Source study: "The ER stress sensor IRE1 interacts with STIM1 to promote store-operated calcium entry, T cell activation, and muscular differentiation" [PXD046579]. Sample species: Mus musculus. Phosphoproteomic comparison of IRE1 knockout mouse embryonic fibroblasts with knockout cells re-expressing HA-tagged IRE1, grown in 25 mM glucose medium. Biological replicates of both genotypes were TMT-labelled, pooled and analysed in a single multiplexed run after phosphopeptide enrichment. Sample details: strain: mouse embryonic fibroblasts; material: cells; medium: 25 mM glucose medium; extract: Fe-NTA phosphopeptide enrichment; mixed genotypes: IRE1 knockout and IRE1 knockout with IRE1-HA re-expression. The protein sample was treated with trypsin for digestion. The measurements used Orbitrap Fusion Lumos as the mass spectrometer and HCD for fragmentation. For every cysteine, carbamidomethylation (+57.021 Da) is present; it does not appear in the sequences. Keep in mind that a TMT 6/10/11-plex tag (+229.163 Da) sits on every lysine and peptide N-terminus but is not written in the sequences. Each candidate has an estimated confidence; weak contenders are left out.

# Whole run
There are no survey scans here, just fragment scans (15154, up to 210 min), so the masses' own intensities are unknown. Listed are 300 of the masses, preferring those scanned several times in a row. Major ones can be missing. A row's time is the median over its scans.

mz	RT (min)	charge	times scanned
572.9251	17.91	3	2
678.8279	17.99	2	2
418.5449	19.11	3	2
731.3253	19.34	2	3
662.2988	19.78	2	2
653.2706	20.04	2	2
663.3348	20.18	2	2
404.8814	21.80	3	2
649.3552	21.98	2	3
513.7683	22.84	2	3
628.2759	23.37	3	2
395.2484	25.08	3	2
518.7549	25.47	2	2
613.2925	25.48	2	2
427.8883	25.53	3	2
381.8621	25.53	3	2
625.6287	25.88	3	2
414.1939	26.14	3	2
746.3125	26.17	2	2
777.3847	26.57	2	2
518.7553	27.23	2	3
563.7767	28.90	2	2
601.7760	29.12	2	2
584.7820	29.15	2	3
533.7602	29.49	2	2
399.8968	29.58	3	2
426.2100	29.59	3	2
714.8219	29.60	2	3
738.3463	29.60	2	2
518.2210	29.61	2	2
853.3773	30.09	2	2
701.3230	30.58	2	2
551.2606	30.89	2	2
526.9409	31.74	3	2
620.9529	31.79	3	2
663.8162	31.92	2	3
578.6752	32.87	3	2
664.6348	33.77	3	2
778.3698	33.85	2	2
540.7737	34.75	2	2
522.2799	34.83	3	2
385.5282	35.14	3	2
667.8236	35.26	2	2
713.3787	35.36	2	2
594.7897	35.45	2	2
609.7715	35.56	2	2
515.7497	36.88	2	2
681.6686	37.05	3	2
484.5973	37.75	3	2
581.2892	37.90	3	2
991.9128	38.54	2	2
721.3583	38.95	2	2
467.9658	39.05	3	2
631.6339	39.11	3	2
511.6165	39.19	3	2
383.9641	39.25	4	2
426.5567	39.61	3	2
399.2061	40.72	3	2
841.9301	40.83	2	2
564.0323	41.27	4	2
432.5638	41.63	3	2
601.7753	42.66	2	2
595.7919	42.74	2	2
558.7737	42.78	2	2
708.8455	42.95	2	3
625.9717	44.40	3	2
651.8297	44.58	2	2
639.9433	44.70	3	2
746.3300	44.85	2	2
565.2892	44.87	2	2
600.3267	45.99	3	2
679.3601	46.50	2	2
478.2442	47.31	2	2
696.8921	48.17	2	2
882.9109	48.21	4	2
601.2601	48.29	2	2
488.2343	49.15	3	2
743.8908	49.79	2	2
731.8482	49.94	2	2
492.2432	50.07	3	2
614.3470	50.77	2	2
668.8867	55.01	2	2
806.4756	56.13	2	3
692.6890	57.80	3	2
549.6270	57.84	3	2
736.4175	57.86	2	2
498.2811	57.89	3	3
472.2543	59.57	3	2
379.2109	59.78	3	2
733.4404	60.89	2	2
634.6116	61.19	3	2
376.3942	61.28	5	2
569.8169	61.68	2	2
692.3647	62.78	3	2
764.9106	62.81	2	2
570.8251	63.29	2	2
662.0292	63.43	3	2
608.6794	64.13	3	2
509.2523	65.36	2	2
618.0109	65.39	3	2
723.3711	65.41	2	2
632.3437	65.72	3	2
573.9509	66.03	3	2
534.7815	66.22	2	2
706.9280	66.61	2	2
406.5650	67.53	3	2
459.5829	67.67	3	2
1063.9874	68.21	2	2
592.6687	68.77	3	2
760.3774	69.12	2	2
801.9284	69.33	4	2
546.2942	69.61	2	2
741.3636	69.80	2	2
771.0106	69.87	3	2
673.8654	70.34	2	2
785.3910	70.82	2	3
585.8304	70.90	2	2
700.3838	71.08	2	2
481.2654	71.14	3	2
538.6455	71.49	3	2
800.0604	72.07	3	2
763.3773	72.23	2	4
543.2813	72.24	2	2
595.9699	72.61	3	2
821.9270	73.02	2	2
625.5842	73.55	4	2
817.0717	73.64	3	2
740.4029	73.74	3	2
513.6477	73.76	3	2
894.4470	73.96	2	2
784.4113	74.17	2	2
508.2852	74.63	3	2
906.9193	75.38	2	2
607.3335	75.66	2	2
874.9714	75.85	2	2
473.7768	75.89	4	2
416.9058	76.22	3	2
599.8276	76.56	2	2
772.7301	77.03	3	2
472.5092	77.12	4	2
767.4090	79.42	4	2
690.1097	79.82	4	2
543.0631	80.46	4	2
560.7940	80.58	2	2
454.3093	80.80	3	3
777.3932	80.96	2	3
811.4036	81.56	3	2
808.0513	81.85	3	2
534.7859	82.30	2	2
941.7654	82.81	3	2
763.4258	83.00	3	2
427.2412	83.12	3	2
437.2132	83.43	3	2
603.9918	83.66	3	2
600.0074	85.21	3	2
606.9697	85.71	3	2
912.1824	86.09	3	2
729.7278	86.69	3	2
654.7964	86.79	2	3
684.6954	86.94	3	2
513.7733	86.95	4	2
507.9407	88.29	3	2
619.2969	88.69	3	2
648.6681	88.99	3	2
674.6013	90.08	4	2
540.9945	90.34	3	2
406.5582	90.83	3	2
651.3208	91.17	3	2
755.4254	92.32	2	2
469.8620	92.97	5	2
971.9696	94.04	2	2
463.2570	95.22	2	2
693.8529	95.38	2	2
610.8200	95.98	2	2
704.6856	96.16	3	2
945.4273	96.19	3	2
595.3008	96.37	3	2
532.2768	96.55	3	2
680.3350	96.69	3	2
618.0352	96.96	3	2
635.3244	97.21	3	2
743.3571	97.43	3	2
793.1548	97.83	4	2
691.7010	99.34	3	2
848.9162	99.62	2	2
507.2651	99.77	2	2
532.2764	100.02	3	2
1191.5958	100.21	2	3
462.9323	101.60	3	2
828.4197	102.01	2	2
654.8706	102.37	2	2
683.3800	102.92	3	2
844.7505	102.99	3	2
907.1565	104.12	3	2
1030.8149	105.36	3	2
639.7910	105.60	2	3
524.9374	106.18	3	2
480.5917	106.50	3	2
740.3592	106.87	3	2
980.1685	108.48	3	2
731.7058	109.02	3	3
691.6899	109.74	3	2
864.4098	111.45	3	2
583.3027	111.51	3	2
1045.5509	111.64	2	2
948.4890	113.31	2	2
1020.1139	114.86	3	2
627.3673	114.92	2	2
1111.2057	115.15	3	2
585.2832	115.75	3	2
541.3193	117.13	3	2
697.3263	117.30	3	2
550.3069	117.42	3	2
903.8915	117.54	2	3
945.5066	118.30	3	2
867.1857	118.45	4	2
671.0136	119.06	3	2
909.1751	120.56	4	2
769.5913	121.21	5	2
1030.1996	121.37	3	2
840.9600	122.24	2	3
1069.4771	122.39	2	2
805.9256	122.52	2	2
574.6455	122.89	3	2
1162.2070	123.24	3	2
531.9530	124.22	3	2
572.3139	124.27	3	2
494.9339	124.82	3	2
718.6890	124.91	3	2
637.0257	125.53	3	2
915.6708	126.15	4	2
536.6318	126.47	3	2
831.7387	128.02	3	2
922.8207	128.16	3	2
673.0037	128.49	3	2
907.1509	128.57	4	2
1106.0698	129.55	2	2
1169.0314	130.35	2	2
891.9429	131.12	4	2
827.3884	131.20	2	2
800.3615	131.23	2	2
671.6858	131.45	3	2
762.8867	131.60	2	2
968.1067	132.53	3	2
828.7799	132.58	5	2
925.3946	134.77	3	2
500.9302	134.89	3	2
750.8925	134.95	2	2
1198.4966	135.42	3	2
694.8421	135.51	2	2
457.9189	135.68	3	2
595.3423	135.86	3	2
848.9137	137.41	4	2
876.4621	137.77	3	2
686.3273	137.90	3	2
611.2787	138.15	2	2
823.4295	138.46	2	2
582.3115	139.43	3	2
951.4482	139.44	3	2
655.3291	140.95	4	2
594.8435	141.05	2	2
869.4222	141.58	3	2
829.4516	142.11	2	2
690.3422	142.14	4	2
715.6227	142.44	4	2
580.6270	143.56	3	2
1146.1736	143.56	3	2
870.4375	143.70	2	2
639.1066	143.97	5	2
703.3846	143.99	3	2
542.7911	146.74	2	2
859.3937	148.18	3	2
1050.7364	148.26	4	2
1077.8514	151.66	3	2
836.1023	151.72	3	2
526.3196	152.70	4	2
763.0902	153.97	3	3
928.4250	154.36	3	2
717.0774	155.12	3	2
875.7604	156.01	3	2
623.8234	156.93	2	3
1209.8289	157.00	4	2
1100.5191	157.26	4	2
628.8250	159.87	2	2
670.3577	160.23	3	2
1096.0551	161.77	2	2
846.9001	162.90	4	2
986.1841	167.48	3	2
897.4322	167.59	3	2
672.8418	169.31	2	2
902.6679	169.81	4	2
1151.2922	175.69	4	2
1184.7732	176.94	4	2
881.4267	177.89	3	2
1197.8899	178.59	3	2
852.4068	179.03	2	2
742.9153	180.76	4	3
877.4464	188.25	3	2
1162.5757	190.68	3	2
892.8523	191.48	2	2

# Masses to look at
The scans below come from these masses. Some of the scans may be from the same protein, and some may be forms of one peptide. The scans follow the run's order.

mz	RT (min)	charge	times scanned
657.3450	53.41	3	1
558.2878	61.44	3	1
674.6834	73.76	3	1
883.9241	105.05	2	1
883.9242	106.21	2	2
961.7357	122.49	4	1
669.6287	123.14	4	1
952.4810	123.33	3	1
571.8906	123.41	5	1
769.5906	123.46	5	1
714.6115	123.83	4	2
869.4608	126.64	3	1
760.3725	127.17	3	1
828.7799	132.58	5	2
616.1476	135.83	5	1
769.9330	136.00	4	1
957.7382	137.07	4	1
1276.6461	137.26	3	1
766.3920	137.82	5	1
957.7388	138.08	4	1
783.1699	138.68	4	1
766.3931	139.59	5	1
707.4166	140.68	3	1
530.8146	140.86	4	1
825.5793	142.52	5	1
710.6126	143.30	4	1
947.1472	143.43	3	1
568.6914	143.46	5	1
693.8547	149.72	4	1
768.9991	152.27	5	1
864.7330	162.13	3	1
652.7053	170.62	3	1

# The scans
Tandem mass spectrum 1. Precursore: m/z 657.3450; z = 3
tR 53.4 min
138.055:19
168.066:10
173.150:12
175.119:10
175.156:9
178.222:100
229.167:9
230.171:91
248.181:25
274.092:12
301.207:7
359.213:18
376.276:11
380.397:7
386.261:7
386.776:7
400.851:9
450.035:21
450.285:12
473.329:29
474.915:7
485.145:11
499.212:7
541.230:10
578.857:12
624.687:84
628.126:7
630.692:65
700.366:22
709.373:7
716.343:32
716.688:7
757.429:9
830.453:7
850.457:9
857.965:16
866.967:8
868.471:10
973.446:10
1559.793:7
Candidate: EANGDAGEKS(ph)PK, probability 0.90
From: Nucleolar RNA helicase 2 (Ddx21, Q9JIK5)
Peak annotations:
  230.171 cleaved tag
  359.213 b1
  376.276 y1
  473.329 y2
  578.857 y7-H3PO4^2
  624.687 p-H3PO4^3
  700.366 b10-H3PO4^2
  716.343 b5
  757.429 y11-H3PO4^2
  973.446 b8

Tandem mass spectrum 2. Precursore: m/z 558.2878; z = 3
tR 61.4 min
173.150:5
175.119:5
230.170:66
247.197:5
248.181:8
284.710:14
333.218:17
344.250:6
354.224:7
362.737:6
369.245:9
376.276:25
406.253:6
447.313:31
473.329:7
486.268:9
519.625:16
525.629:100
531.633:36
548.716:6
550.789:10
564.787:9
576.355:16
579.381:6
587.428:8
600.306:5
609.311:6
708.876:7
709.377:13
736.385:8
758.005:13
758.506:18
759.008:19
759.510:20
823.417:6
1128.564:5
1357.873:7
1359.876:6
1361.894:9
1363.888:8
Candidate: RPLS(ph)SSCEAK, probability 0.95
From: Phosphatase and actin regulator 4 (Phactr4, Q501J7)
Peak annotations:
  230.170 cleaved tag
  333.218 b4-H3PO4^2
  376.276 y1
  447.313 y2
  525.629 p-H3PO4^3
  564.787 b8-H3PO4^2
  576.355 y3
  579.381 b3-NH3
  600.306 b9-H3PO4^2
  736.385 y4
  823.417 y5
  1128.564 b8-H3PO4

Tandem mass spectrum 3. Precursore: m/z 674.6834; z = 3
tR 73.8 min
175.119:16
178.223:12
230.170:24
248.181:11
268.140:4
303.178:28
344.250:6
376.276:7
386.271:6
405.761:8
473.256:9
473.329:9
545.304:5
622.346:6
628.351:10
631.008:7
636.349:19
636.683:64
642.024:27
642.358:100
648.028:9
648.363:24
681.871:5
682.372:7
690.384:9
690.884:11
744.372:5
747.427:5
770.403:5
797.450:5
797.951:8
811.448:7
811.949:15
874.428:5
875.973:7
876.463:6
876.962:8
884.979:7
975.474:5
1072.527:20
Candidate: RLS(ph)QRPTAEELEQR, probability 0.99
From: Phosphatase and actin regulator 4 (Phactr4, Q501J7) (or a close relative)
Peak annotations:
  175.119 y1
  230.170 cleaved tag
  303.178 y2
  386.271 b1
  545.304 y4
  642.024 p-H3PO4^3
  690.384 b10-H3PO4^2
  690.884 b10-H3PO4^2 isotope
  811.448 b12-H3PO4^2
  874.428 y7
  975.474 y8
  1072.527 y9

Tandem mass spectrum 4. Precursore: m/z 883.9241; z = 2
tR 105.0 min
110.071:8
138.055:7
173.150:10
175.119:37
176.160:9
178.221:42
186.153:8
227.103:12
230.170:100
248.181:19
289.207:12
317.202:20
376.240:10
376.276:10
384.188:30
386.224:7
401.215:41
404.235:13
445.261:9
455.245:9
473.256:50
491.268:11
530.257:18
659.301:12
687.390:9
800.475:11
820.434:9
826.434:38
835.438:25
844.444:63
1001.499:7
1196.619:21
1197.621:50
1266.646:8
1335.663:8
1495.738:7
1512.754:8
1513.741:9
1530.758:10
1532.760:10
Candidate: SSS(ph)PVLVEEEPER, probability 0.98
From: Phosphatase and actin regulator 4 (Phactr4, Q501J7)
Peak annotations:
  175.119 y1
  230.170 cleaved tag
  289.207 a1
  317.202 b1
  376.240 a2
  384.188 y3-NH3
  386.224 b2-H2O
  401.215 y3
  404.235 b2
  473.256 b3-H3PO4
  530.257 y4
  659.301 y5
  1196.619 y10

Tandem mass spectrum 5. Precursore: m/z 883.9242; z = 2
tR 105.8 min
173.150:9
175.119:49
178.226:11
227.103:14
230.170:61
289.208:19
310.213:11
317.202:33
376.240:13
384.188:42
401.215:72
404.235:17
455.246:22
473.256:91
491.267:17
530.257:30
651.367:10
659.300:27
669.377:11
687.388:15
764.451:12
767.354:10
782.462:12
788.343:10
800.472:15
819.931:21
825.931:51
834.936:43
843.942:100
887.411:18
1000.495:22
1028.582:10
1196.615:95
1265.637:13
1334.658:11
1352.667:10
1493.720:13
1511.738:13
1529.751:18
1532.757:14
Same precursor as scan 4. The peaks in common include that scan's b1, b2, y1, y3, y4, y5 and y10.
Candidate: SSS(ph)PVLVEEEPER, probability 0.99
From: Phosphatase and actin regulator 4 (Phactr4, Q501J7)
Peak annotations:
  175.119 y1
  227.103 internal EP
  230.170 cleaved tag
  289.208 a1
  310.213 internal PVL
  317.202 b1
  376.240 a2
  384.188 y3-NH3
  401.215 y3
  404.235 b2
  473.256 b3-H3PO4
  530.257 y4
  659.300 y5
  669.377 b5-H3PO4
  767.354 b5
  782.462 b6-H3PO4
  788.343 y6
  834.936 p-H3PO4^2
  887.411 y7
  1000.495 y8
  1196.615 y10
  1265.637 y11-H3PO4
  1352.667 y12-H3PO4

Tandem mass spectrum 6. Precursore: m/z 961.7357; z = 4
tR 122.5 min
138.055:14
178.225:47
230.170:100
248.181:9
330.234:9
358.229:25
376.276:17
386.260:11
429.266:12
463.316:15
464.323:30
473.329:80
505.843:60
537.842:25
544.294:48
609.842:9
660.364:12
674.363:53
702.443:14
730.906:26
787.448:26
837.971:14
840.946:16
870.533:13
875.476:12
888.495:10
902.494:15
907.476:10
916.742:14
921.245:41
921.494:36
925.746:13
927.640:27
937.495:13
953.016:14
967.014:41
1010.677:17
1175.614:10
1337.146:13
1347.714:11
Candidate: QADSETKEIITEEPS(ph)EEEADM(ox)PKPK, probability 0.99
From: Nucleolar RNA helicase 2 (Ddx21, Q9JIK5)
Peak annotations:
  230.170 cleaved tag
  330.234 a1
  358.229 b1
  376.276 y1
  429.266 b2
  464.323 y4^2
  473.329 y2
  505.843 y5-CH4SO^2
  537.842 y5^2
  544.294 b3
  609.842 b7^2
  674.363 b8^2
  730.906 b9^2
  787.448 b10^2
  837.971 b11^2
  902.494 b12^2
  907.476 y12-H3PO4^2
  927.640 y4
  967.014 b13^2
  1010.677 y5-CH4SO
  1347.714 b8

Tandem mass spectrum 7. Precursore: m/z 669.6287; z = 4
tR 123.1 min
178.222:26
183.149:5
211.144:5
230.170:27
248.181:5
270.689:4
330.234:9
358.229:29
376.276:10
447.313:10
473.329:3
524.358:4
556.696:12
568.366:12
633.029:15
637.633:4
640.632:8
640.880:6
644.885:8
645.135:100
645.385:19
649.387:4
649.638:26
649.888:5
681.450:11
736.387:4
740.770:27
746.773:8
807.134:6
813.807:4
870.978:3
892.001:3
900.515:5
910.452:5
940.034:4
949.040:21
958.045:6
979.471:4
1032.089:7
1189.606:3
Against scan 2, this peptide measures about 1002.64 Da heavier. Recurring here: scan 2's y1, y2 and y4.
Candidate: QPLLPPKRPLS(ph)SSCEAK, probability 0.75; alternatively QPLLPPKRPLSSS(ph)CEAK, probability 0.10; alternatively QPLLPPKRPLSS(ph)SCEAK, probability 0.10
Too few site-determining ions to place the modification firmly.
From: Phosphatase and actin regulator 4 (Phactr4, Q501J7)
Peak annotations (first sequence):
  183.149 internal PL-CO
  211.144 internal PL
  230.170 cleaved tag
  330.234 a1
  358.229 b1
  376.276 y1
  447.313 y2
  568.366 b3
  645.135 p-H3PO4^4
  645.385 p-H3PO4^4 isotope
  681.450 b4
  736.387 y4
  900.515 y12-H3PO4^2
  910.452 y6
  949.040 y13-H3PO4^2
  979.471 y7-H3PO4
  1189.606 y9-H3PO4

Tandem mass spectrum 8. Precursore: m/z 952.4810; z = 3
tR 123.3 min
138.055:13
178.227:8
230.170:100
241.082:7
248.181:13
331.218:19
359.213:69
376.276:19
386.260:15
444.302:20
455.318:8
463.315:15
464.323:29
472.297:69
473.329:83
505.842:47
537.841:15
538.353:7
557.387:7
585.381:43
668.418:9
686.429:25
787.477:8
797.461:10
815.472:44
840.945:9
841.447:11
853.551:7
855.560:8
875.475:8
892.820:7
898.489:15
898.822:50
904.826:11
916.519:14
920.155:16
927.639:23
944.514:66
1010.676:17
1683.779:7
Against scan 6, the neutral mass is about 988.49 Da lighter. Recurring here: that scan's y1, y2, y4, y4^2 and y5^2. Shifted by that mass: that scan's b8 to 359.213 (b1 here).
Candidate: EIITEEPS(ph)EEEADM(ox)PKPK, probability 0.99
From: Nucleolar RNA helicase 2 (Ddx21, Q9JIK5)
Peak annotations:
  230.170 cleaved tag
  331.218 a1
  359.213 b1
  376.276 y1
  444.302 a2
  455.318 y2-H2O
  464.323 y4^2
  472.297 b2
  473.329 y2
  505.842 y5-CH4SO^2
  537.841 y5^2
  557.387 a3
  585.381 b3
  668.418 b4-H2O
  686.429 b4
  787.477 a5
  797.461 b5-H2O
  815.472 b5
  916.519 a6
  927.639 y4
  944.514 b6
  1010.676 y5-CH4SO
  1683.779 b13-H3PO4

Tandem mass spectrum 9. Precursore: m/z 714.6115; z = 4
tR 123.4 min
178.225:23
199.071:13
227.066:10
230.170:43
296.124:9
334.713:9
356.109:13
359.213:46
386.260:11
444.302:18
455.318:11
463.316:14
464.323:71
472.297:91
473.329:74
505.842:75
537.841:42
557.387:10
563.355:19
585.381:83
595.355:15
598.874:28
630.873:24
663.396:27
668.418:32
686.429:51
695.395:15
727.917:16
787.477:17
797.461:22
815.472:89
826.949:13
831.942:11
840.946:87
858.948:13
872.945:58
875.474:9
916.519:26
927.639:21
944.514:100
Same neutral mass as scan 8, at another charge and at about the same time. The peaks in common include scan 8's b3, b4, b5, b6, y2, y4, y4^2 and y5^2.
Candidate: EIITEEPS(ph)EEEADM(ox)PKPK, probability 0.99
From: Nucleolar RNA helicase 2 (Ddx21, Q9JIK5)
Peak annotations:
  230.170 cleaved tag
  359.213 b1
  444.302 a2
  455.318 y2-H2O
  464.323 y4^2
  472.297 b2
  473.329 y2
  505.842 y5-CH4SO^2
  537.841 y5^2
  557.387 a3
  563.355 y6-CH4SO^2
  585.381 b3
  595.355 y6^2
  598.874 y7-CH4SO^2
  630.873 y7^2
  663.396 y8-CH4SO^2
  668.418 b4-H2O
  686.429 b4
  695.395 y8^2
  787.477 a5
  797.461 b5-H2O
  815.472 b5
  858.948 y11-H3PO4^2
  916.519 a6
  927.639 y4
  944.514 b6

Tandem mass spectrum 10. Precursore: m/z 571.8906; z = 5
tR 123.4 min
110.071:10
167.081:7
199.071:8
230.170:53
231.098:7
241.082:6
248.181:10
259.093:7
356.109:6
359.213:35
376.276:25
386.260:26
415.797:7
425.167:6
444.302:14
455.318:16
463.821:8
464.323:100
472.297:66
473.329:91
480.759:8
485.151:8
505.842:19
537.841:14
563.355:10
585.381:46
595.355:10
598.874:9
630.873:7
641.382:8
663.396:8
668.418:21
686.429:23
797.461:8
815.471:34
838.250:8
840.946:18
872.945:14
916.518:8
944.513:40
The same neutral mass as scan 9, at another charge and at about the same time. The peaks in common include scan 9's b4, b5, b6, y2, y4^2, y5^2, y6^2 and y7^2.
Candidate: EIITEEPS(ph)EEEADM(ox)PKPK, probability 0.99
From: Nucleolar RNA helicase 2 (Ddx21, Q9JIK5)
Peak annotations:
  230.170 cleaved tag
  231.098 internal TE
  241.082 internal EE-H2O
  259.093 internal EE
  359.213 b1
  376.276 y1
  415.797 y3^2
  444.302 a2
  455.318 y2-H2O
  464.323 y4^2
  472.297 b2
  473.329 y2
  505.842 y5-CH4SO^2
  537.841 y5^2
  563.355 y6-CH4SO^2
  585.381 b3
  595.355 y6^2
  598.874 y7-CH4SO^2
  630.873 y7^2
  668.418 b4-H2O
  686.429 b4
  797.461 b5-H2O
  815.471 b5
  916.518 a6
  944.513 b6

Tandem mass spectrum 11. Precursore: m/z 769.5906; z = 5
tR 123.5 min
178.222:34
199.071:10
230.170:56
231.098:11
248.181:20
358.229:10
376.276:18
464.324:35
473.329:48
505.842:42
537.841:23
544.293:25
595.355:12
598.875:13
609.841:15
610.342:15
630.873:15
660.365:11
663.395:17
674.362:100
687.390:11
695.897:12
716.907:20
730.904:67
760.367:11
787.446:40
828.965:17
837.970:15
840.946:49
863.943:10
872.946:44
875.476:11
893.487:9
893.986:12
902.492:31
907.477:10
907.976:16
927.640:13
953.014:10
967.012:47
The same neutral mass as scan 6, in a different charge state. The peaks in common include that scan's b11^2, b12^2, b13^2, y1, y2, y4, y4^2 and y5^2.
Candidate: QADSETKEIITEEPS(ph)EEEADM(ox)PKPK, probability 0.99
From: Nucleolar RNA helicase 2 (Ddx21, Q9JIK5)
Peak annotations:
  230.170 cleaved tag
  231.098 internal ET
  358.229 b1
  376.276 y1
  464.324 y4^2
  473.329 y2
  505.842 y5-CH4SO^2
  537.841 y5^2
  544.293 b3
  595.355 y6^2
  598.875 y7-CH4SO^2
  609.841 b7^2
  610.342 b7^2 isotope
  630.873 y7^2
  674.362 b8^2
  730.904 b9^2
  760.367 b5
  787.446 b10^2
  828.965 b11-H2O^2
  837.970 b11^2
  893.487 b12-H2O^2
  893.986 b12-NH3^2
  902.492 b12^2
  907.477 y12-H3PO4^2
  907.976 y12-H3PO4^2 isotope
  927.640 y4
  967.012 b13^2

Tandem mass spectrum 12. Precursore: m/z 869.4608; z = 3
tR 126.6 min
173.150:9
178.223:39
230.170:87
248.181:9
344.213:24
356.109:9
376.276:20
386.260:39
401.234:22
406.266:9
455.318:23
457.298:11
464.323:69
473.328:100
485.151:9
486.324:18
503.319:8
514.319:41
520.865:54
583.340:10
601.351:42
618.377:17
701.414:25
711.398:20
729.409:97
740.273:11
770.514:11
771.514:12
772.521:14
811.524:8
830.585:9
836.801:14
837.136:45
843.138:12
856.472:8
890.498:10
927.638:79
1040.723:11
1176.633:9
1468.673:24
Candidate: NGLSQPS(ph)EEEADIPKPK, probability 0.99
From: Nucleolar RNA helicase 2 (Ddx21, Q9JIK5)
Peak annotations:
  230.170 cleaved tag
  344.213 b1
  376.276 y1
  401.234 b2
  455.318 y2-H2O
  464.323 y4^2
  473.328 y2
  486.324 a3
  514.319 b3
  520.865 y5^2
  583.340 b4-H2O
  601.351 b4
  701.414 a5
  711.398 b5-H2O
  729.409 b5
  830.585 y3
  836.801 p-H3PO4^3
  890.498 y12-H3PO4^2
  927.638 y4
  1040.723 y5
  1468.673 b12-H3PO4

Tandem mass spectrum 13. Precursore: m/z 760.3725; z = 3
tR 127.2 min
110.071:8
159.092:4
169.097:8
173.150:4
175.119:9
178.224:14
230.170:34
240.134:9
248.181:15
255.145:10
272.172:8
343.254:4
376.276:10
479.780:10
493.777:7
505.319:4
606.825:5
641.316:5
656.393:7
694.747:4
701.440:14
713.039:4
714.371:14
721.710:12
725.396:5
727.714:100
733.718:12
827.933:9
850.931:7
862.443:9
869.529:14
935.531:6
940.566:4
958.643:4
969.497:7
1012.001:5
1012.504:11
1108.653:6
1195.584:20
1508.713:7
Candidate: LSSRPSEPETNLNS(ph)WPR, probability 0.99
From: Phosphatase and actin regulator 4 (Phactr4, Q501J7)
Peak annotations:
  159.092 Imm-W
  175.119 y1
  230.170 cleaved tag
  255.145 y2-NH3
  272.172 y2
  343.254 b1
  493.777 b7^2
  606.825 b9^2
  641.316 y5-H3PO4
  656.393 b4-NH3
  714.371 b11^2
  727.714 p-H3PO4^3
  827.933 b13^2
  862.443 b14-H3PO4^2
  969.497 y8-H3PO4
  1195.584 y10-H3PO4
  1508.713 y13-H3PO4

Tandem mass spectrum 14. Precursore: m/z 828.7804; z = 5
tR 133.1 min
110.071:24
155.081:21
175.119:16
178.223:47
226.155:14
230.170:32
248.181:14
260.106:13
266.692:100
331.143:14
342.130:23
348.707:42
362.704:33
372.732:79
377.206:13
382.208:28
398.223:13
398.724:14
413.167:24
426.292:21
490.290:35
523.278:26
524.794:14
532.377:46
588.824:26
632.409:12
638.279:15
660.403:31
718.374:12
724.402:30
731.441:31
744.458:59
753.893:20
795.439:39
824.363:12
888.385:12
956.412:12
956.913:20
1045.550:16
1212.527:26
Candidate: M(ox)LPHAPGVQMQAIPEDAVHEDS(ph)GDEDGEDPDKR, probability 0.90
From: Histone deacetylase 2 (Hdac2, P70288)
Peak annotations:
  110.071 Imm-H
  155.081 internal PG
  175.119 y1
  230.170 cleaved tag
  260.106 internal QM
  266.692 y2^2
  331.143 internal MQA
  342.130 internal PED
  362.704 b4^2
  372.732 y4^2
  377.206 b1
  382.208 internal PGVQ
  398.223 b5^2
  413.167 internal PEDA
  426.292 b2-CH4SO
  490.290 b2
  523.278 y7^2
  524.794 b8^2
  532.377 y2
  588.824 b9^2
  660.403 b4-CH4SO
  718.374 b11^2
  724.402 b4
  731.441 b5-CH4SO
  744.458 y4
  753.893 b12^2
  795.439 b5
  956.412 y15-H3PO4^2
  956.913 y15-H3PO4^2 isotope
  1045.550 y7

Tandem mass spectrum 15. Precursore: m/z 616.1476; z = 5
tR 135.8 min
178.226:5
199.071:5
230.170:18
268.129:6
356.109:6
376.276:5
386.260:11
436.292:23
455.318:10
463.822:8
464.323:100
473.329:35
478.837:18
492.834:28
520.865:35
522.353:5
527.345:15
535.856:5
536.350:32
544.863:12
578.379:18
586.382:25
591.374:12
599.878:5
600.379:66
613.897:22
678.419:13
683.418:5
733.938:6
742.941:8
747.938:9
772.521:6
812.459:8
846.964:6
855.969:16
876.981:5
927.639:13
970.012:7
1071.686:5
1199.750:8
Against scan 12, the neutral mass is about 470.34 Da heavier. Recurring here: scan 12's y1, y2, y4, y4^2 and y5^2. Shifted by that mass: that scan's b4 to 1071.686 (b6 here), b5 to 1199.750 (b7 here).
Candidate: LKNGLSQPS(ph)EEEADIPKPK, probability 0.98
From: Nucleolar RNA helicase 2 (Ddx21, Q9JIK5)
Peak annotations:
  230.170 cleaved tag
  376.276 y1
  436.292 b4^2
  455.318 y2-H2O
  464.323 y4^2
  473.329 y2
  492.834 b5^2
  520.865 y5^2
  527.345 b6-H2O^2
  536.350 b6^2
  578.379 y6^2
  591.374 b7-H2O^2
  600.379 b7^2
  613.897 y7^2
  678.419 y8^2
  683.418 b9-H3PO4^2
  733.938 y9-H2O^2
  742.941 y9^2
  747.938 b10-H3PO4^2
  812.459 b11-H3PO4^2
  876.981 b12-H3PO4^2
  927.639 y4
  970.012 b14-H3PO4^2
  1071.686 b6
  1199.750 b7

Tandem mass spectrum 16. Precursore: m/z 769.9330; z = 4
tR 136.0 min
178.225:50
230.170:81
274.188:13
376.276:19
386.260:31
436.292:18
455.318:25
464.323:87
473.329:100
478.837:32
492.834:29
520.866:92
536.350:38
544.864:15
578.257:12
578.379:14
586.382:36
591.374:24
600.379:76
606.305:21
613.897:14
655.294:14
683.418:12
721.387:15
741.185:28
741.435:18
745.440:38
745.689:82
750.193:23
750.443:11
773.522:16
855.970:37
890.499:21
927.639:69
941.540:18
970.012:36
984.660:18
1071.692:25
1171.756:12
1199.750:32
The same neutral mass as scan 15, at another charge and at about the same time. Shared peaks include scan 15's b7^2, y1, y2, y4, y4^2, y5^2, y6^2 and y7^2.
Candidate: LKNGLSQPS(ph)EEEADIPKPK, probability 0.99
From: Nucleolar RNA helicase 2 (Ddx21, Q9JIK5)
Peak annotations:
  230.170 cleaved tag
  376.276 y1
  436.292 b4^2
  455.318 y2-H2O
  464.323 y4^2
  473.329 y2
  492.834 b5^2
  520.866 y5^2
  536.350 b6^2
  578.379 y6^2
  591.374 b7-H2O^2
  600.379 b7^2
  613.897 y7^2
  683.418 b9-H3PO4^2
  745.440 p-H3PO4^4
  745.689 p-H3PO4^4 isotope
  890.499 y12-H3PO4^2
  927.639 y4
  970.012 b14-H3PO4^2
  984.660 b5
  1071.692 b6
  1171.756 a7
  1199.750 b7

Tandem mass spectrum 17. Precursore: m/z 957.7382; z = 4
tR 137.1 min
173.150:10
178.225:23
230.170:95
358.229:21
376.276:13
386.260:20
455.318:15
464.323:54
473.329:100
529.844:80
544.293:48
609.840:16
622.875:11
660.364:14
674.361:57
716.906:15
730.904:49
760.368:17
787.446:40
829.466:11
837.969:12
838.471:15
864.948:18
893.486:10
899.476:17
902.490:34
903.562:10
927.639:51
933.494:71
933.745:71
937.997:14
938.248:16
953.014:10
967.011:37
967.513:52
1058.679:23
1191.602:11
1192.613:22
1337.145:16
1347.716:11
Relative to scan 6, this peptide measures about 15.99 Da lighter. Recurring here: scan 6's b10^2, b11^2, b12^2, b13^2, y1, y2, y4 and y4^2. Shifted by that mass, divided by the ion's charge: that scan's y5^2 to 529.844.
Candidate: QADSETKEIITEEPS(ph)EEEADMPKPK, probability 0.99
From: Nucleolar RNA helicase 2 (Ddx21, Q9JIK5)
Peak annotations:
  230.170 cleaved tag
  358.229 b1
  376.276 y1
  455.318 y2-H2O
  464.323 y4^2
  473.329 y2
  529.844 y5^2
  544.293 b3
  609.840 b7^2
  622.875 y7^2
  674.361 b8^2
  730.904 b9^2
  760.368 b5
  787.446 b10^2
  837.969 b11^2
  838.471 b11^2 isotope
  893.486 b12-H2O^2
  899.476 y12-H3PO4^2
  902.490 b12^2
  927.639 y4
  967.011 b13^2
  967.513 b13^2 isotope
  1058.679 y5
  1347.716 b8

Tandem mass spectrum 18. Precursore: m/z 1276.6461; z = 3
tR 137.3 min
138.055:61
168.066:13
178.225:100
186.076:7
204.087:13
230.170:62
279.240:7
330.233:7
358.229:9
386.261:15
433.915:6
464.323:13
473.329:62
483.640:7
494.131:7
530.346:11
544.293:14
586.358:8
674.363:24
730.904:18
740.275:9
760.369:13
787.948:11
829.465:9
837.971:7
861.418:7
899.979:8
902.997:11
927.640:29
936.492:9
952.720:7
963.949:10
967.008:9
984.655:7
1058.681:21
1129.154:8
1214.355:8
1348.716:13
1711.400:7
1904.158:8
Same neutral mass as scan 17, in a different charge state and at about the same time. The peaks in common include that scan's b8^2, b9^2, b11^2, b13^2, y2, y4, y4^2 and y5.
Candidate: QADSETKEIITEEPS(ph)EEEADMPKPK, probability 0.90
From: Nucleolar RNA helicase 2 (Ddx21, Q9JIK5)
Peak annotations:
  230.170 cleaved tag
  330.233 a1
  358.229 b1
  464.323 y4^2
  473.329 y2
  544.293 b3
  586.358 internal MPK
  674.363 b8^2
  730.904 b9^2
  760.369 b5
  829.465 b11-NH3^2
  837.971 b11^2
  861.418 b6
  927.640 y4
  967.008 b13^2
  1058.681 y5

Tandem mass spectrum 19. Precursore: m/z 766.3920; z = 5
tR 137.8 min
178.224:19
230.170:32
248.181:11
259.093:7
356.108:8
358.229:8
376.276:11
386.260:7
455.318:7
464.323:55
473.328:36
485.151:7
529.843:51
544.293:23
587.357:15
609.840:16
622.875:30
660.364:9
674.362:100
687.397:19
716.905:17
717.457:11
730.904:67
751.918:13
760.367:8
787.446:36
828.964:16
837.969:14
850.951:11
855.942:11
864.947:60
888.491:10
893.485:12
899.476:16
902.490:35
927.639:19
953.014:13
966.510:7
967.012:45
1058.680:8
The same neutral mass as scan 17, at another charge. The peaks in common include that scan's b13^2, y1, y2, y4, y4^2, y5, y5^2 and y7^2.
Candidate: QADSETKEIITEEPS(ph)EEEADMPKPK, probability 0.99
From: Nucleolar RNA helicase 2 (Ddx21, Q9JIK5)
Peak annotations:
  230.170 cleaved tag
  259.093 internal EE
  358.229 b1
  376.276 y1
  455.318 y2-H2O
  464.323 y4^2
  473.328 y2
  529.843 y5^2
  544.293 b3
  587.357 y6^2
  609.840 b7^2
  622.875 y7^2
  674.362 b8^2
  687.397 y8^2
  730.904 b9^2
  751.918 y9^2
  760.367 b5
  787.446 b10^2
  828.964 b11-H2O^2
  837.969 b11^2
  850.951 y11-H3PO4^2
  893.485 b12-H2O^2
  899.476 y12-H3PO4^2
  902.490 b12^2
  927.639 y4
  967.012 b13^2
  1058.680 y5

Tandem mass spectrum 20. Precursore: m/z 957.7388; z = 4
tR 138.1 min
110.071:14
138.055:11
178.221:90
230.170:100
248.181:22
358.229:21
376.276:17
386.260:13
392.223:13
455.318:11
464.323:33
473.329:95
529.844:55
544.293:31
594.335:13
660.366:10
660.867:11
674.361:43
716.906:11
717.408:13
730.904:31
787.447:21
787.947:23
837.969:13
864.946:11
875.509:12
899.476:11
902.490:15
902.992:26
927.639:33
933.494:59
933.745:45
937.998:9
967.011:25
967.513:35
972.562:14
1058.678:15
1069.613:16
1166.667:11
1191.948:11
Same precursor as scan 17. Shared peaks include scan 17's b12^2, b13^2, y1, y2, y4, y4^2, y5 and y5^2.
Candidate: QADSETKEIITEEPS(ph)EEEADMPKPK, probability 0.99
From: Nucleolar RNA helicase 2 (Ddx21, Q9JIK5)
Peak annotations:
  230.170 cleaved tag
  358.229 b1
  376.276 y1
  455.318 y2-H2O
  464.323 y4^2
  473.329 y2
  529.844 y5^2
  544.293 b3
  674.361 b8^2
  730.904 b9^2
  787.447 b10^2
  787.947 b10^2 isotope
  837.969 b11^2
  899.476 y12-H3PO4^2
  902.490 b12^2
  902.992 b12^2 isotope
  927.639 y4
  967.011 b13^2
  967.513 b13^2 isotope
  1058.678 y5

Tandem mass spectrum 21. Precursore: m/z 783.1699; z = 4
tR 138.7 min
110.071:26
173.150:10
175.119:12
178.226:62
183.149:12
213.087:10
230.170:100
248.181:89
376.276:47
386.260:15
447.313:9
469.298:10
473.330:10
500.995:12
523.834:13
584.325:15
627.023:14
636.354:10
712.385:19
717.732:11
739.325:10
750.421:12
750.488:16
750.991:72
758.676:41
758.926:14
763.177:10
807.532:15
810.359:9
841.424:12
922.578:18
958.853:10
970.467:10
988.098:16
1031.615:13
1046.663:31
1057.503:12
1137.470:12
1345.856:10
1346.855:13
Candidate: LGS(ph)DGAEESMETLPKPSEKK, probability 0.99
From: Nucleolar RNA helicase 2 (Ddx21, Q9JIK5)
Peak annotations:
  230.170 cleaved tag
  376.276 y1
  469.298 b3-H3PO4
  500.995 y7^3
  523.834 y5^2
  584.325 b4-H3PO4
  712.385 b6-H3PO4
  739.325 b5
  750.991 y7^2
  758.676 p-H3PO4^4
  758.926 p-H3PO4^4 isotope
  807.532 y8^2
  810.359 b6
  841.424 b7-H3PO4
  922.578 y10^2
  970.467 b8-H3PO4
  988.098 y11^2
  1031.615 y12^2
  1046.663 y5
  1057.503 b9-H3PO4
  1137.470 b9-H2O

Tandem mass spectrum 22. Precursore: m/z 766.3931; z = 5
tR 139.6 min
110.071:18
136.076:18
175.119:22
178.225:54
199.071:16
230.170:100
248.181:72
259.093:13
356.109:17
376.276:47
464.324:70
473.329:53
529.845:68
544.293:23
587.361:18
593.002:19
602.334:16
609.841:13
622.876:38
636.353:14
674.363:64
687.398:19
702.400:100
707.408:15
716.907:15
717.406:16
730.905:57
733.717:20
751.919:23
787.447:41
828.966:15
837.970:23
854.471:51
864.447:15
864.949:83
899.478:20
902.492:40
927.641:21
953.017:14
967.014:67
The same neutral mass as scan 20, in a different charge state, but 2 min later. The peaks in common include scan 20's b11^2, b12^2, b13^2, y1, y2, y4, y4^2 and y5^2.
Candidate: QADSETKEIITEEPS(ph)EEEADMPKPK, probability 0.99
From: Nucleolar RNA helicase 2 (Ddx21, Q9JIK5)
Peak annotations:
  230.170 cleaved tag
  259.093 internal EE
  376.276 y1
  464.324 y4^2
  473.329 y2
  529.845 y5^2
  544.293 b3
  587.361 y6^2
  609.841 b7^2
  622.876 y7^2
  674.363 b8^2
  687.398 y8^2
  730.905 b9^2
  751.919 y9^2
  787.447 b10^2
  828.966 b11-H2O^2
  837.970 b11^2
  899.478 y12-H3PO4^2
  902.492 b12^2
  927.641 y4
  967.014 b13^2

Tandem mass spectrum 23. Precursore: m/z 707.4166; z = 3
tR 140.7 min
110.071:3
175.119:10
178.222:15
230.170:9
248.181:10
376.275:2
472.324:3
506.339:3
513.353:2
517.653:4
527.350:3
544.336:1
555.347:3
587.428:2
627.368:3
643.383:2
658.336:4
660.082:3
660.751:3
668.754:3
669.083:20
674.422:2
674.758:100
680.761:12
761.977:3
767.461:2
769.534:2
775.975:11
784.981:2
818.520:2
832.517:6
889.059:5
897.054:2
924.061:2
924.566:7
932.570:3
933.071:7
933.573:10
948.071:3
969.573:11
Candidate: KLS(ph)QRPTVAELLAR, probability 0.99
From: Phosphatase and actin regulator 4 (Phactr4, Q501J7)
Peak annotations:
  175.119 y1
  230.170 cleaved tag
  472.324 y4
  527.350 b5-H3PO4^2
  587.428 b1
  627.368 y11^2
  674.758 p-H3PO4^3
  769.534 b3-H3PO4
  775.975 b10-H3PO4^2
  832.517 b11-H3PO4^2
  889.059 b12-H3PO4^2
  969.573 y9

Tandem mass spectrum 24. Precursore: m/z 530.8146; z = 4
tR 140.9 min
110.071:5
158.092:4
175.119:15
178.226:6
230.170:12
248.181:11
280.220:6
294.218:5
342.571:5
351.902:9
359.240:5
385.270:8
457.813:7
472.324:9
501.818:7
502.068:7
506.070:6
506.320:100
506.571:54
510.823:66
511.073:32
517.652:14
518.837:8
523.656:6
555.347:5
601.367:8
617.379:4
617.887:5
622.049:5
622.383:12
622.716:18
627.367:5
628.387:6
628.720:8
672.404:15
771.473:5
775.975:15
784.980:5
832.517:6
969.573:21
The same neutral mass as scan 23, in a different charge state and at about the same time. Recurring here: that scan's y1, y4, y9 and y11^2.
Candidate: KLS(ph)QRPTVAELLAR, probability 0.99
From: Phosphatase and actin regulator 4 (Phactr4, Q501J7)
Peak annotations:
  158.092 y1-NH3
  175.119 y1
  230.170 cleaved tag
  294.218 b1^2
  359.240 y3
  385.270 b3-H3PO4^2
  472.324 y4
  506.320 p-H3PO4^4
  506.571 p-H3PO4^4 isotope
  601.367 y5
  627.367 y11^2
  672.404 y6
  771.473 y7
  775.975 b10-H3PO4^2
  832.517 b11-H3PO4^2
  969.573 y9

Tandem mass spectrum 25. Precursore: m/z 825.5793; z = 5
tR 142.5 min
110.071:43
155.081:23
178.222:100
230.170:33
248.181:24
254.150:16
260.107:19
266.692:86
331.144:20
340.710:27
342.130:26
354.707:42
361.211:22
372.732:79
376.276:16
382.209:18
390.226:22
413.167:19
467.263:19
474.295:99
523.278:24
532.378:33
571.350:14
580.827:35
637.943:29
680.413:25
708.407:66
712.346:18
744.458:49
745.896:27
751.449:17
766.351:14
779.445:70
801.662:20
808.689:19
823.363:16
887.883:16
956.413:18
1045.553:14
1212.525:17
Against scan 14, this peptide measures about 16.01 Da lighter. The peaks in common include that scan's y2, y2^2, y4, y4^2, y7 and y7^2. Shifted by that mass, divided by the ion's charge: that scan's b2 to 474.295, b4 to 708.407, b4^2 to 354.707, b5 to 779.445, b5^2 to 390.226.
Candidate: MLPHAPGVQMQAIPEDAVHEDS(ph)GDEDGEDPDKR, probability 0.90
From: Histone deacetylase 2 (Hdac2, P70288)
Peak annotations:
  110.071 Imm-H
  155.081 internal PG
  230.170 cleaved tag
  254.150 internal PGV
  260.107 internal QM
  266.692 y2^2
  331.144 internal MQA
  342.130 internal PED
  354.707 b4^2
  361.211 b1
  372.732 y4^2
  382.209 internal PGVQ
  390.226 b5^2
  413.167 internal PEDA
  467.263 b7^2
  474.295 b2
  523.278 y7^2
  532.378 y2
  571.350 b3
  580.827 b9^2
  680.413 a4
  708.407 b4
  744.458 y4
  745.896 b12^2
  751.449 a5
  779.445 b5
  823.363 y13-H3PO4^2
  887.883 y14-H3PO4^2
  956.413 y15-H3PO4^2
  1045.553 y7

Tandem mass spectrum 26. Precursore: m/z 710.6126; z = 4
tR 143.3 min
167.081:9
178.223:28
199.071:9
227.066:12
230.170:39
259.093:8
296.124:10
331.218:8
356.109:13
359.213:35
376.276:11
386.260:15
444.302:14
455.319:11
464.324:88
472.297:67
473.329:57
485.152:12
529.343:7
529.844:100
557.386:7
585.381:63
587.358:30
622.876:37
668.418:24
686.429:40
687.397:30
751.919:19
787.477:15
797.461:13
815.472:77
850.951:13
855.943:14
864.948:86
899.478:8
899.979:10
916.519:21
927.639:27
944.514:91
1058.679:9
Relative to scan 10, this peptide measures about 16.00 Da lighter. Shared peaks include that scan's b2, b3, b4, b5, b6, y1, y2 and y4^2. Moved by the same mass, divided by the ion's charge: scan 10's y5^2 to 529.844, y6^2 to 587.358, y7^2 to 622.876.
Candidate: EIITEEPS(ph)EEEADMPKPK, probability 0.99
From: Nucleolar RNA helicase 2 (Ddx21, Q9JIK5)
Peak annotations:
  230.170 cleaved tag
  259.093 internal EE
  331.218 a1
  359.213 b1
  376.276 y1
  444.302 a2
  455.319 y2-H2O
  464.324 y4^2
  472.297 b2
  473.329 y2
  529.844 y5^2
  557.386 a3
  585.381 b3
  587.358 y6^2
  622.876 y7^2
  668.418 b4-H2O
  686.429 b4
  687.397 y8^2
  751.919 y9^2
  787.477 a5
  797.461 b5-H2O
  815.472 b5
  850.951 y11-H3PO4^2
  899.478 y12-H3PO4^2
  899.979 y12-H3PO4^2 isotope
  916.519 a6
  927.639 y4
  944.514 b6
  1058.679 y5

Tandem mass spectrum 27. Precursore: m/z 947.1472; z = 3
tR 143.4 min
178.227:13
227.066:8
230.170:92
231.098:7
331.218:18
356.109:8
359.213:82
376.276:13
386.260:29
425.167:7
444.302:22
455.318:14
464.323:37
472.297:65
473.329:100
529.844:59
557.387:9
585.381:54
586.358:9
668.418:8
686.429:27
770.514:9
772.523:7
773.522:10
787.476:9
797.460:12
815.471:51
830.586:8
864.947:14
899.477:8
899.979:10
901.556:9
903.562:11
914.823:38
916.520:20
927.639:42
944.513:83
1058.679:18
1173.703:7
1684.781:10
Same neutral mass as scan 26, at another charge and at about the same time. Recurring here: that scan's b5, b6, y1, y2, y4, y4^2, y5 and y5^2.
Candidate: EIITEEPS(ph)EEEADMPKPK, probability 0.99
From: Nucleolar RNA helicase 2 (Ddx21, Q9JIK5)
Peak annotations:
  230.170 cleaved tag
  231.098 internal TE
  331.218 a1
  359.213 b1
  376.276 y1
  444.302 a2
  455.318 y2-H2O
  464.323 y4^2
  472.297 b2
  473.329 y2
  529.844 y5^2
  557.387 a3
  585.381 b3
  586.358 internal MPK
  668.418 b4-H2O
  686.429 b4
  787.476 a5
  797.460 b5-H2O
  815.471 b5
  830.586 y3
  899.477 y12-H3PO4^2
  899.979 y12-H3PO4^2 isotope
  916.520 a6
  927.639 y4
  944.513 b6
  1058.679 y5
  1173.703 y6

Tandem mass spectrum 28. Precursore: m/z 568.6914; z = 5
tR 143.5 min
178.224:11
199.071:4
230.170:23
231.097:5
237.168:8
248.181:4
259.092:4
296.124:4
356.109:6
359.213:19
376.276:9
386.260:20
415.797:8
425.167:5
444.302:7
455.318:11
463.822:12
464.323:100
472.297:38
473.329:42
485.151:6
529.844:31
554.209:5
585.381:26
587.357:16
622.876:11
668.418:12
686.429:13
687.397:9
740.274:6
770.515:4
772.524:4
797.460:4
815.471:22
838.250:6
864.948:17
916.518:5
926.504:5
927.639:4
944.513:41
Same neutral mass as scan 26, in a different charge state and at about the same time. Shared peaks include scan 26's y1, y2, y4, y4^2, y5^2, y6^2, y7^2 and y8^2.
Candidate: EIITEEPS(ph)EEEADMPKPK, probability 0.99
From: Nucleolar RNA helicase 2 (Ddx21, Q9JIK5)
Peak annotations:
  230.170 cleaved tag
  231.097 internal TE
  237.168 y2^2
  259.092 internal EE
  359.213 b1
  376.276 y1
  415.797 y3^2
  444.302 a2
  455.318 y2-H2O
  464.323 y4^2
  472.297 b2
  473.329 y2
  529.844 y5^2
  585.381 b3
  587.357 y6^2
  622.876 y7^2
  668.418 b4-H2O
  686.429 b4
  687.397 y8^2
  797.460 b5-H2O
  815.471 b5
  916.518 a6
  926.504 b6-H2O
  927.639 y4
  944.513 b6

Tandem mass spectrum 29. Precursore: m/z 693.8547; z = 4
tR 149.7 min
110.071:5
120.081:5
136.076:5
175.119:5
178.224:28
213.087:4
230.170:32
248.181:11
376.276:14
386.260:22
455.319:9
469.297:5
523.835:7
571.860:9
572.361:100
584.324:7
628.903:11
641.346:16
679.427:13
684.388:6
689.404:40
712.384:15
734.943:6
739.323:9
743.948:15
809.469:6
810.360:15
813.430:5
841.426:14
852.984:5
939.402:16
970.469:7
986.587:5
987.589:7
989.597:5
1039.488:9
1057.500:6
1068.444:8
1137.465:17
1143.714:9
Against scan 21, the neutral mass is about 357.26 Da lighter. Recurring here: that scan's b5, b6 and y1. Moved by the same mass, divided by the ion's charge: scan 21's y5 to 689.404 (y4 here), y7^2 to 572.361 (y6^2 here), y8^2 to 628.903 (y7^2 here), y10^2 to 743.948 (y9^2 here), y11^2 to 809.469 (y10^2 here).
Candidate: LGS(ph)DGAEESMETLPKPSEK, probability 0.99
From: Nucleolar RNA helicase 2 (Ddx21, Q9JIK5)
Peak annotations:
  230.170 cleaved tag
  376.276 y1
  455.319 internal PK
  469.297 b3-H3PO4
  523.835 y5^2
  572.361 y6^2
  584.324 b4-H3PO4
  628.903 y7^2
  641.346 b5-H3PO4
  679.427 y8^2
  689.404 y4
  712.384 b6-H3PO4
  734.943 y9-H2O^2
  739.323 b5
  743.948 y9^2
  809.469 y10^2
  810.360 b6
  841.426 b7-H3PO4
  852.984 y11^2
  939.402 b7
  970.469 b8-H3PO4
  1057.500 b9-H3PO4
  1068.444 b8
  1137.465 b9-H2O
  1143.714 y6

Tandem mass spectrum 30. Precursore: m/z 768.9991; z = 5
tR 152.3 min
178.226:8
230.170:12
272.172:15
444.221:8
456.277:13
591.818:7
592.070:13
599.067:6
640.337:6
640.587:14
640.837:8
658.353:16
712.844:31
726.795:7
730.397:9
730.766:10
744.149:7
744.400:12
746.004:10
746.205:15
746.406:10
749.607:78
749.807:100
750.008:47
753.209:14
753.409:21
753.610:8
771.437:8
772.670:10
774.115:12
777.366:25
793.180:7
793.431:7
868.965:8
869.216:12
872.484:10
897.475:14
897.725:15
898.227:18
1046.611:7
Candidate: SRPPQPCQEDEVPERKPSLS(ph)LTLTLGDRP, probability 0.50; alternatively SRPPQPCQEDEVPERKPS(ph)LSLTLTLGDRP, probability 0.35
Too few site-determining ions to place the modification firmly.
From: Phospholipid phosphatase 2 (Plpp2, Q9DAX2)
Peak annotations (first sequence):
  230.170 cleaved tag
  272.172 y2
  444.221 y4
  456.277 b2-NH3
  640.337 y6-H2O
  658.353 y6
  712.844 b10^2
  730.397 y17^3
  771.437 y7
  777.366 b11^2
  872.484 y8

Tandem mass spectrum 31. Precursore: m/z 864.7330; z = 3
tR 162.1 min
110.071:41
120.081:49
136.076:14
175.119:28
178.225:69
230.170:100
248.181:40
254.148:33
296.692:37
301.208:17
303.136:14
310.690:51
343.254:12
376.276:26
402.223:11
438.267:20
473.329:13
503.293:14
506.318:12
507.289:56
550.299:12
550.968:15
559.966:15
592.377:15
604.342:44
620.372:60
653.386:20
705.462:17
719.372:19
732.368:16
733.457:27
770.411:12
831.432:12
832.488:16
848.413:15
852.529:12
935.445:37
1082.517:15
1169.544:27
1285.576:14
Candidate: AHS(ph)LLFENSDSFSEDTGTLGR, probability 0.99
From: Phosphatase and actin regulator 4 (Phactr4, Q501J7)
Peak annotations:
  110.071 Imm-H
  120.081 Imm-F
  175.119 y1
  230.170 cleaved tag
  254.148 b3-H3PO4^2
  301.208 b1
  303.136 b3^2
  310.690 b4-H3PO4^2
  438.267 b2
  503.293 y5
  507.289 b3-H3PO4
  604.342 y6
  620.372 b4-H3PO4
  719.372 y7
  733.457 b5-H3PO4
  831.432 b5
  848.413 y8
  935.445 y9
  1082.517 y10
  1169.544 y11

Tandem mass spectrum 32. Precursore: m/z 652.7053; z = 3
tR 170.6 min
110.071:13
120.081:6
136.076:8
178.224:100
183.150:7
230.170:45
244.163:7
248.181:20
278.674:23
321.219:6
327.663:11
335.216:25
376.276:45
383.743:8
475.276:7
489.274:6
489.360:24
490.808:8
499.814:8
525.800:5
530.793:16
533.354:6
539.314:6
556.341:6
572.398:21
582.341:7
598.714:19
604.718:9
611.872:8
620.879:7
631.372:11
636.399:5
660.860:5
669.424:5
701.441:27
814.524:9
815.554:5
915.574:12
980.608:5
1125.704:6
Candidate: TRS(ph)LPITIEM(ox)LK, probability 0.95
From: Phosphatase and actin regulator 4 (Phactr4, Q501J7)
Peak annotations:
  230.170 cleaved tag
  244.163 b2^2
  278.674 b3-H3PO4^2
  327.663 b3^2
  335.216 b4-H3PO4^2
  376.276 y1
  383.743 b5-H3PO4^2
  489.274 b6^2
  489.360 y2
  490.808 b7-H3PO4^2
  530.793 b7-H2O^2
  556.341 b3-H3PO4
  572.398 y3-CH4SO
  611.872 b9-H3PO4^2
  631.372 p-CH4SO^3
  636.399 y3
  660.860 b9^2
  669.424 b4-H3PO4
  701.441 y4-CH4SO
  814.524 y5-CH4SO
  915.574 y6-CH4SO
  980.608 b7-H3PO4
  1125.704 y8-CH4SO

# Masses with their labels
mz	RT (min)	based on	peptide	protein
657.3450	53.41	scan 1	EANGDAGEKS(ph)PK	Ddx21
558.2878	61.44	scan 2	RPLS(ph)SSCEAK	Phactr4
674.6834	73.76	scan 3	RLS(ph)QRPTAEELEQR	Phactr4 (or a close relative)
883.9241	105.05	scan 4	SSS(ph)PVLVEEEPER	Phactr4
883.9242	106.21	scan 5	SSS(ph)PVLVEEEPER	Phactr4
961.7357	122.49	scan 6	QADSETKEIITEEPS(ph)EEEADM(ox)PKPK	Ddx21
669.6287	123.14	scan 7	QPLLPPKRPLS(ph)SSCEAK (site uncertain)	Phactr4
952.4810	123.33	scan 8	EIITEEPS(ph)EEEADM(ox)PKPK	Ddx21
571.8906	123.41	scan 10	EIITEEPS(ph)EEEADM(ox)PKPK	Ddx21
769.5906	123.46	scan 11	QADSETKEIITEEPS(ph)EEEADM(ox)PKPK	Ddx21
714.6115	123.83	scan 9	EIITEEPS(ph)EEEADM(ox)PKPK	Ddx21
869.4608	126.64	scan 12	NGLSQPS(ph)EEEADIPKPK	Ddx21
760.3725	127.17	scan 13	LSSRPSEPETNLNS(ph)WPR	Phactr4
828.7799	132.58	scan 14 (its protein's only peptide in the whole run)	M(ox)LPHAPGVQMQAIPEDAVHEDS(ph)GDEDGEDPDKR	Hdac2 (rests on one peptide)
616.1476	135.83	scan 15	LKNGLSQPS(ph)EEEADIPKPK	Ddx21
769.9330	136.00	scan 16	LKNGLSQPS(ph)EEEADIPKPK	Ddx21
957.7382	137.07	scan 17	QADSETKEIITEEPS(ph)EEEADMPKPK	Ddx21
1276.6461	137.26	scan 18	QADSETKEIITEEPS(ph)EEEADMPKPK	Ddx21
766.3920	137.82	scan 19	QADSETKEIITEEPS(ph)EEEADMPKPK	Ddx21
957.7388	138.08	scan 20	QADSETKEIITEEPS(ph)EEEADMPKPK	Ddx21
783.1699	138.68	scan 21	LGS(ph)DGAEESMETLPKPSEKK	Ddx21
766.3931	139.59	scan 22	QADSETKEIITEEPS(ph)EEEADMPKPK	Ddx21
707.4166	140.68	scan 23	KLS(ph)QRPTVAELLAR	Phactr4
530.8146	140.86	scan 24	KLS(ph)QRPTVAELLAR	Phactr4
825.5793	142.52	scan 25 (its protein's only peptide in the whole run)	MLPHAPGVQMQAIPEDAVHEDS(ph)GDEDGEDPDKR	Hdac2 (rests on one peptide)
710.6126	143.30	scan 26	EIITEEPS(ph)EEEADMPKPK	Ddx21
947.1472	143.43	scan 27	EIITEEPS(ph)EEEADMPKPK	Ddx21
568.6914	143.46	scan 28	EIITEEPS(ph)EEEADMPKPK	Ddx21
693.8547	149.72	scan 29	LGS(ph)DGAEESMETLPKPSEK	Ddx21
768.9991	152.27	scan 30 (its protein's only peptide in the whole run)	SRPPQPCQEDEVPERKPSLS(ph)LTLTLGDRP (site uncertain)	Plpp2 (rests on one peptide)
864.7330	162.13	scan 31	AHS(ph)LLFENSDSFSEDTGTLGR	Phactr4
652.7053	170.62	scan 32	TRS(ph)LPITIEM(ox)LK	Phactr4

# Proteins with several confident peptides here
- Scans 1, 6, 8, 9, 10, 11, 12, 15, 16, 17, 18, 19, 20, 21, 22, 26, 27, 28 and 29: 7 peptides of Nucleolar RNA helicase 2 (Ddx21, Q9JIK5). These scans cover residues 11-30, 104-128 and 135-165 of its 851 residues.
- Scans 2, 3, 4, 5, 7, 13, 23, 24, 31 and 32: 8 peptides of Phosphatase and actin regulator 4 (Phactr4, Q501J7). These scans cover residues 116-128, 164-180, 434-466, 544-560, 580-593 and 618-631 of its 694 residues. 1 of the peptides could also come from a close relative.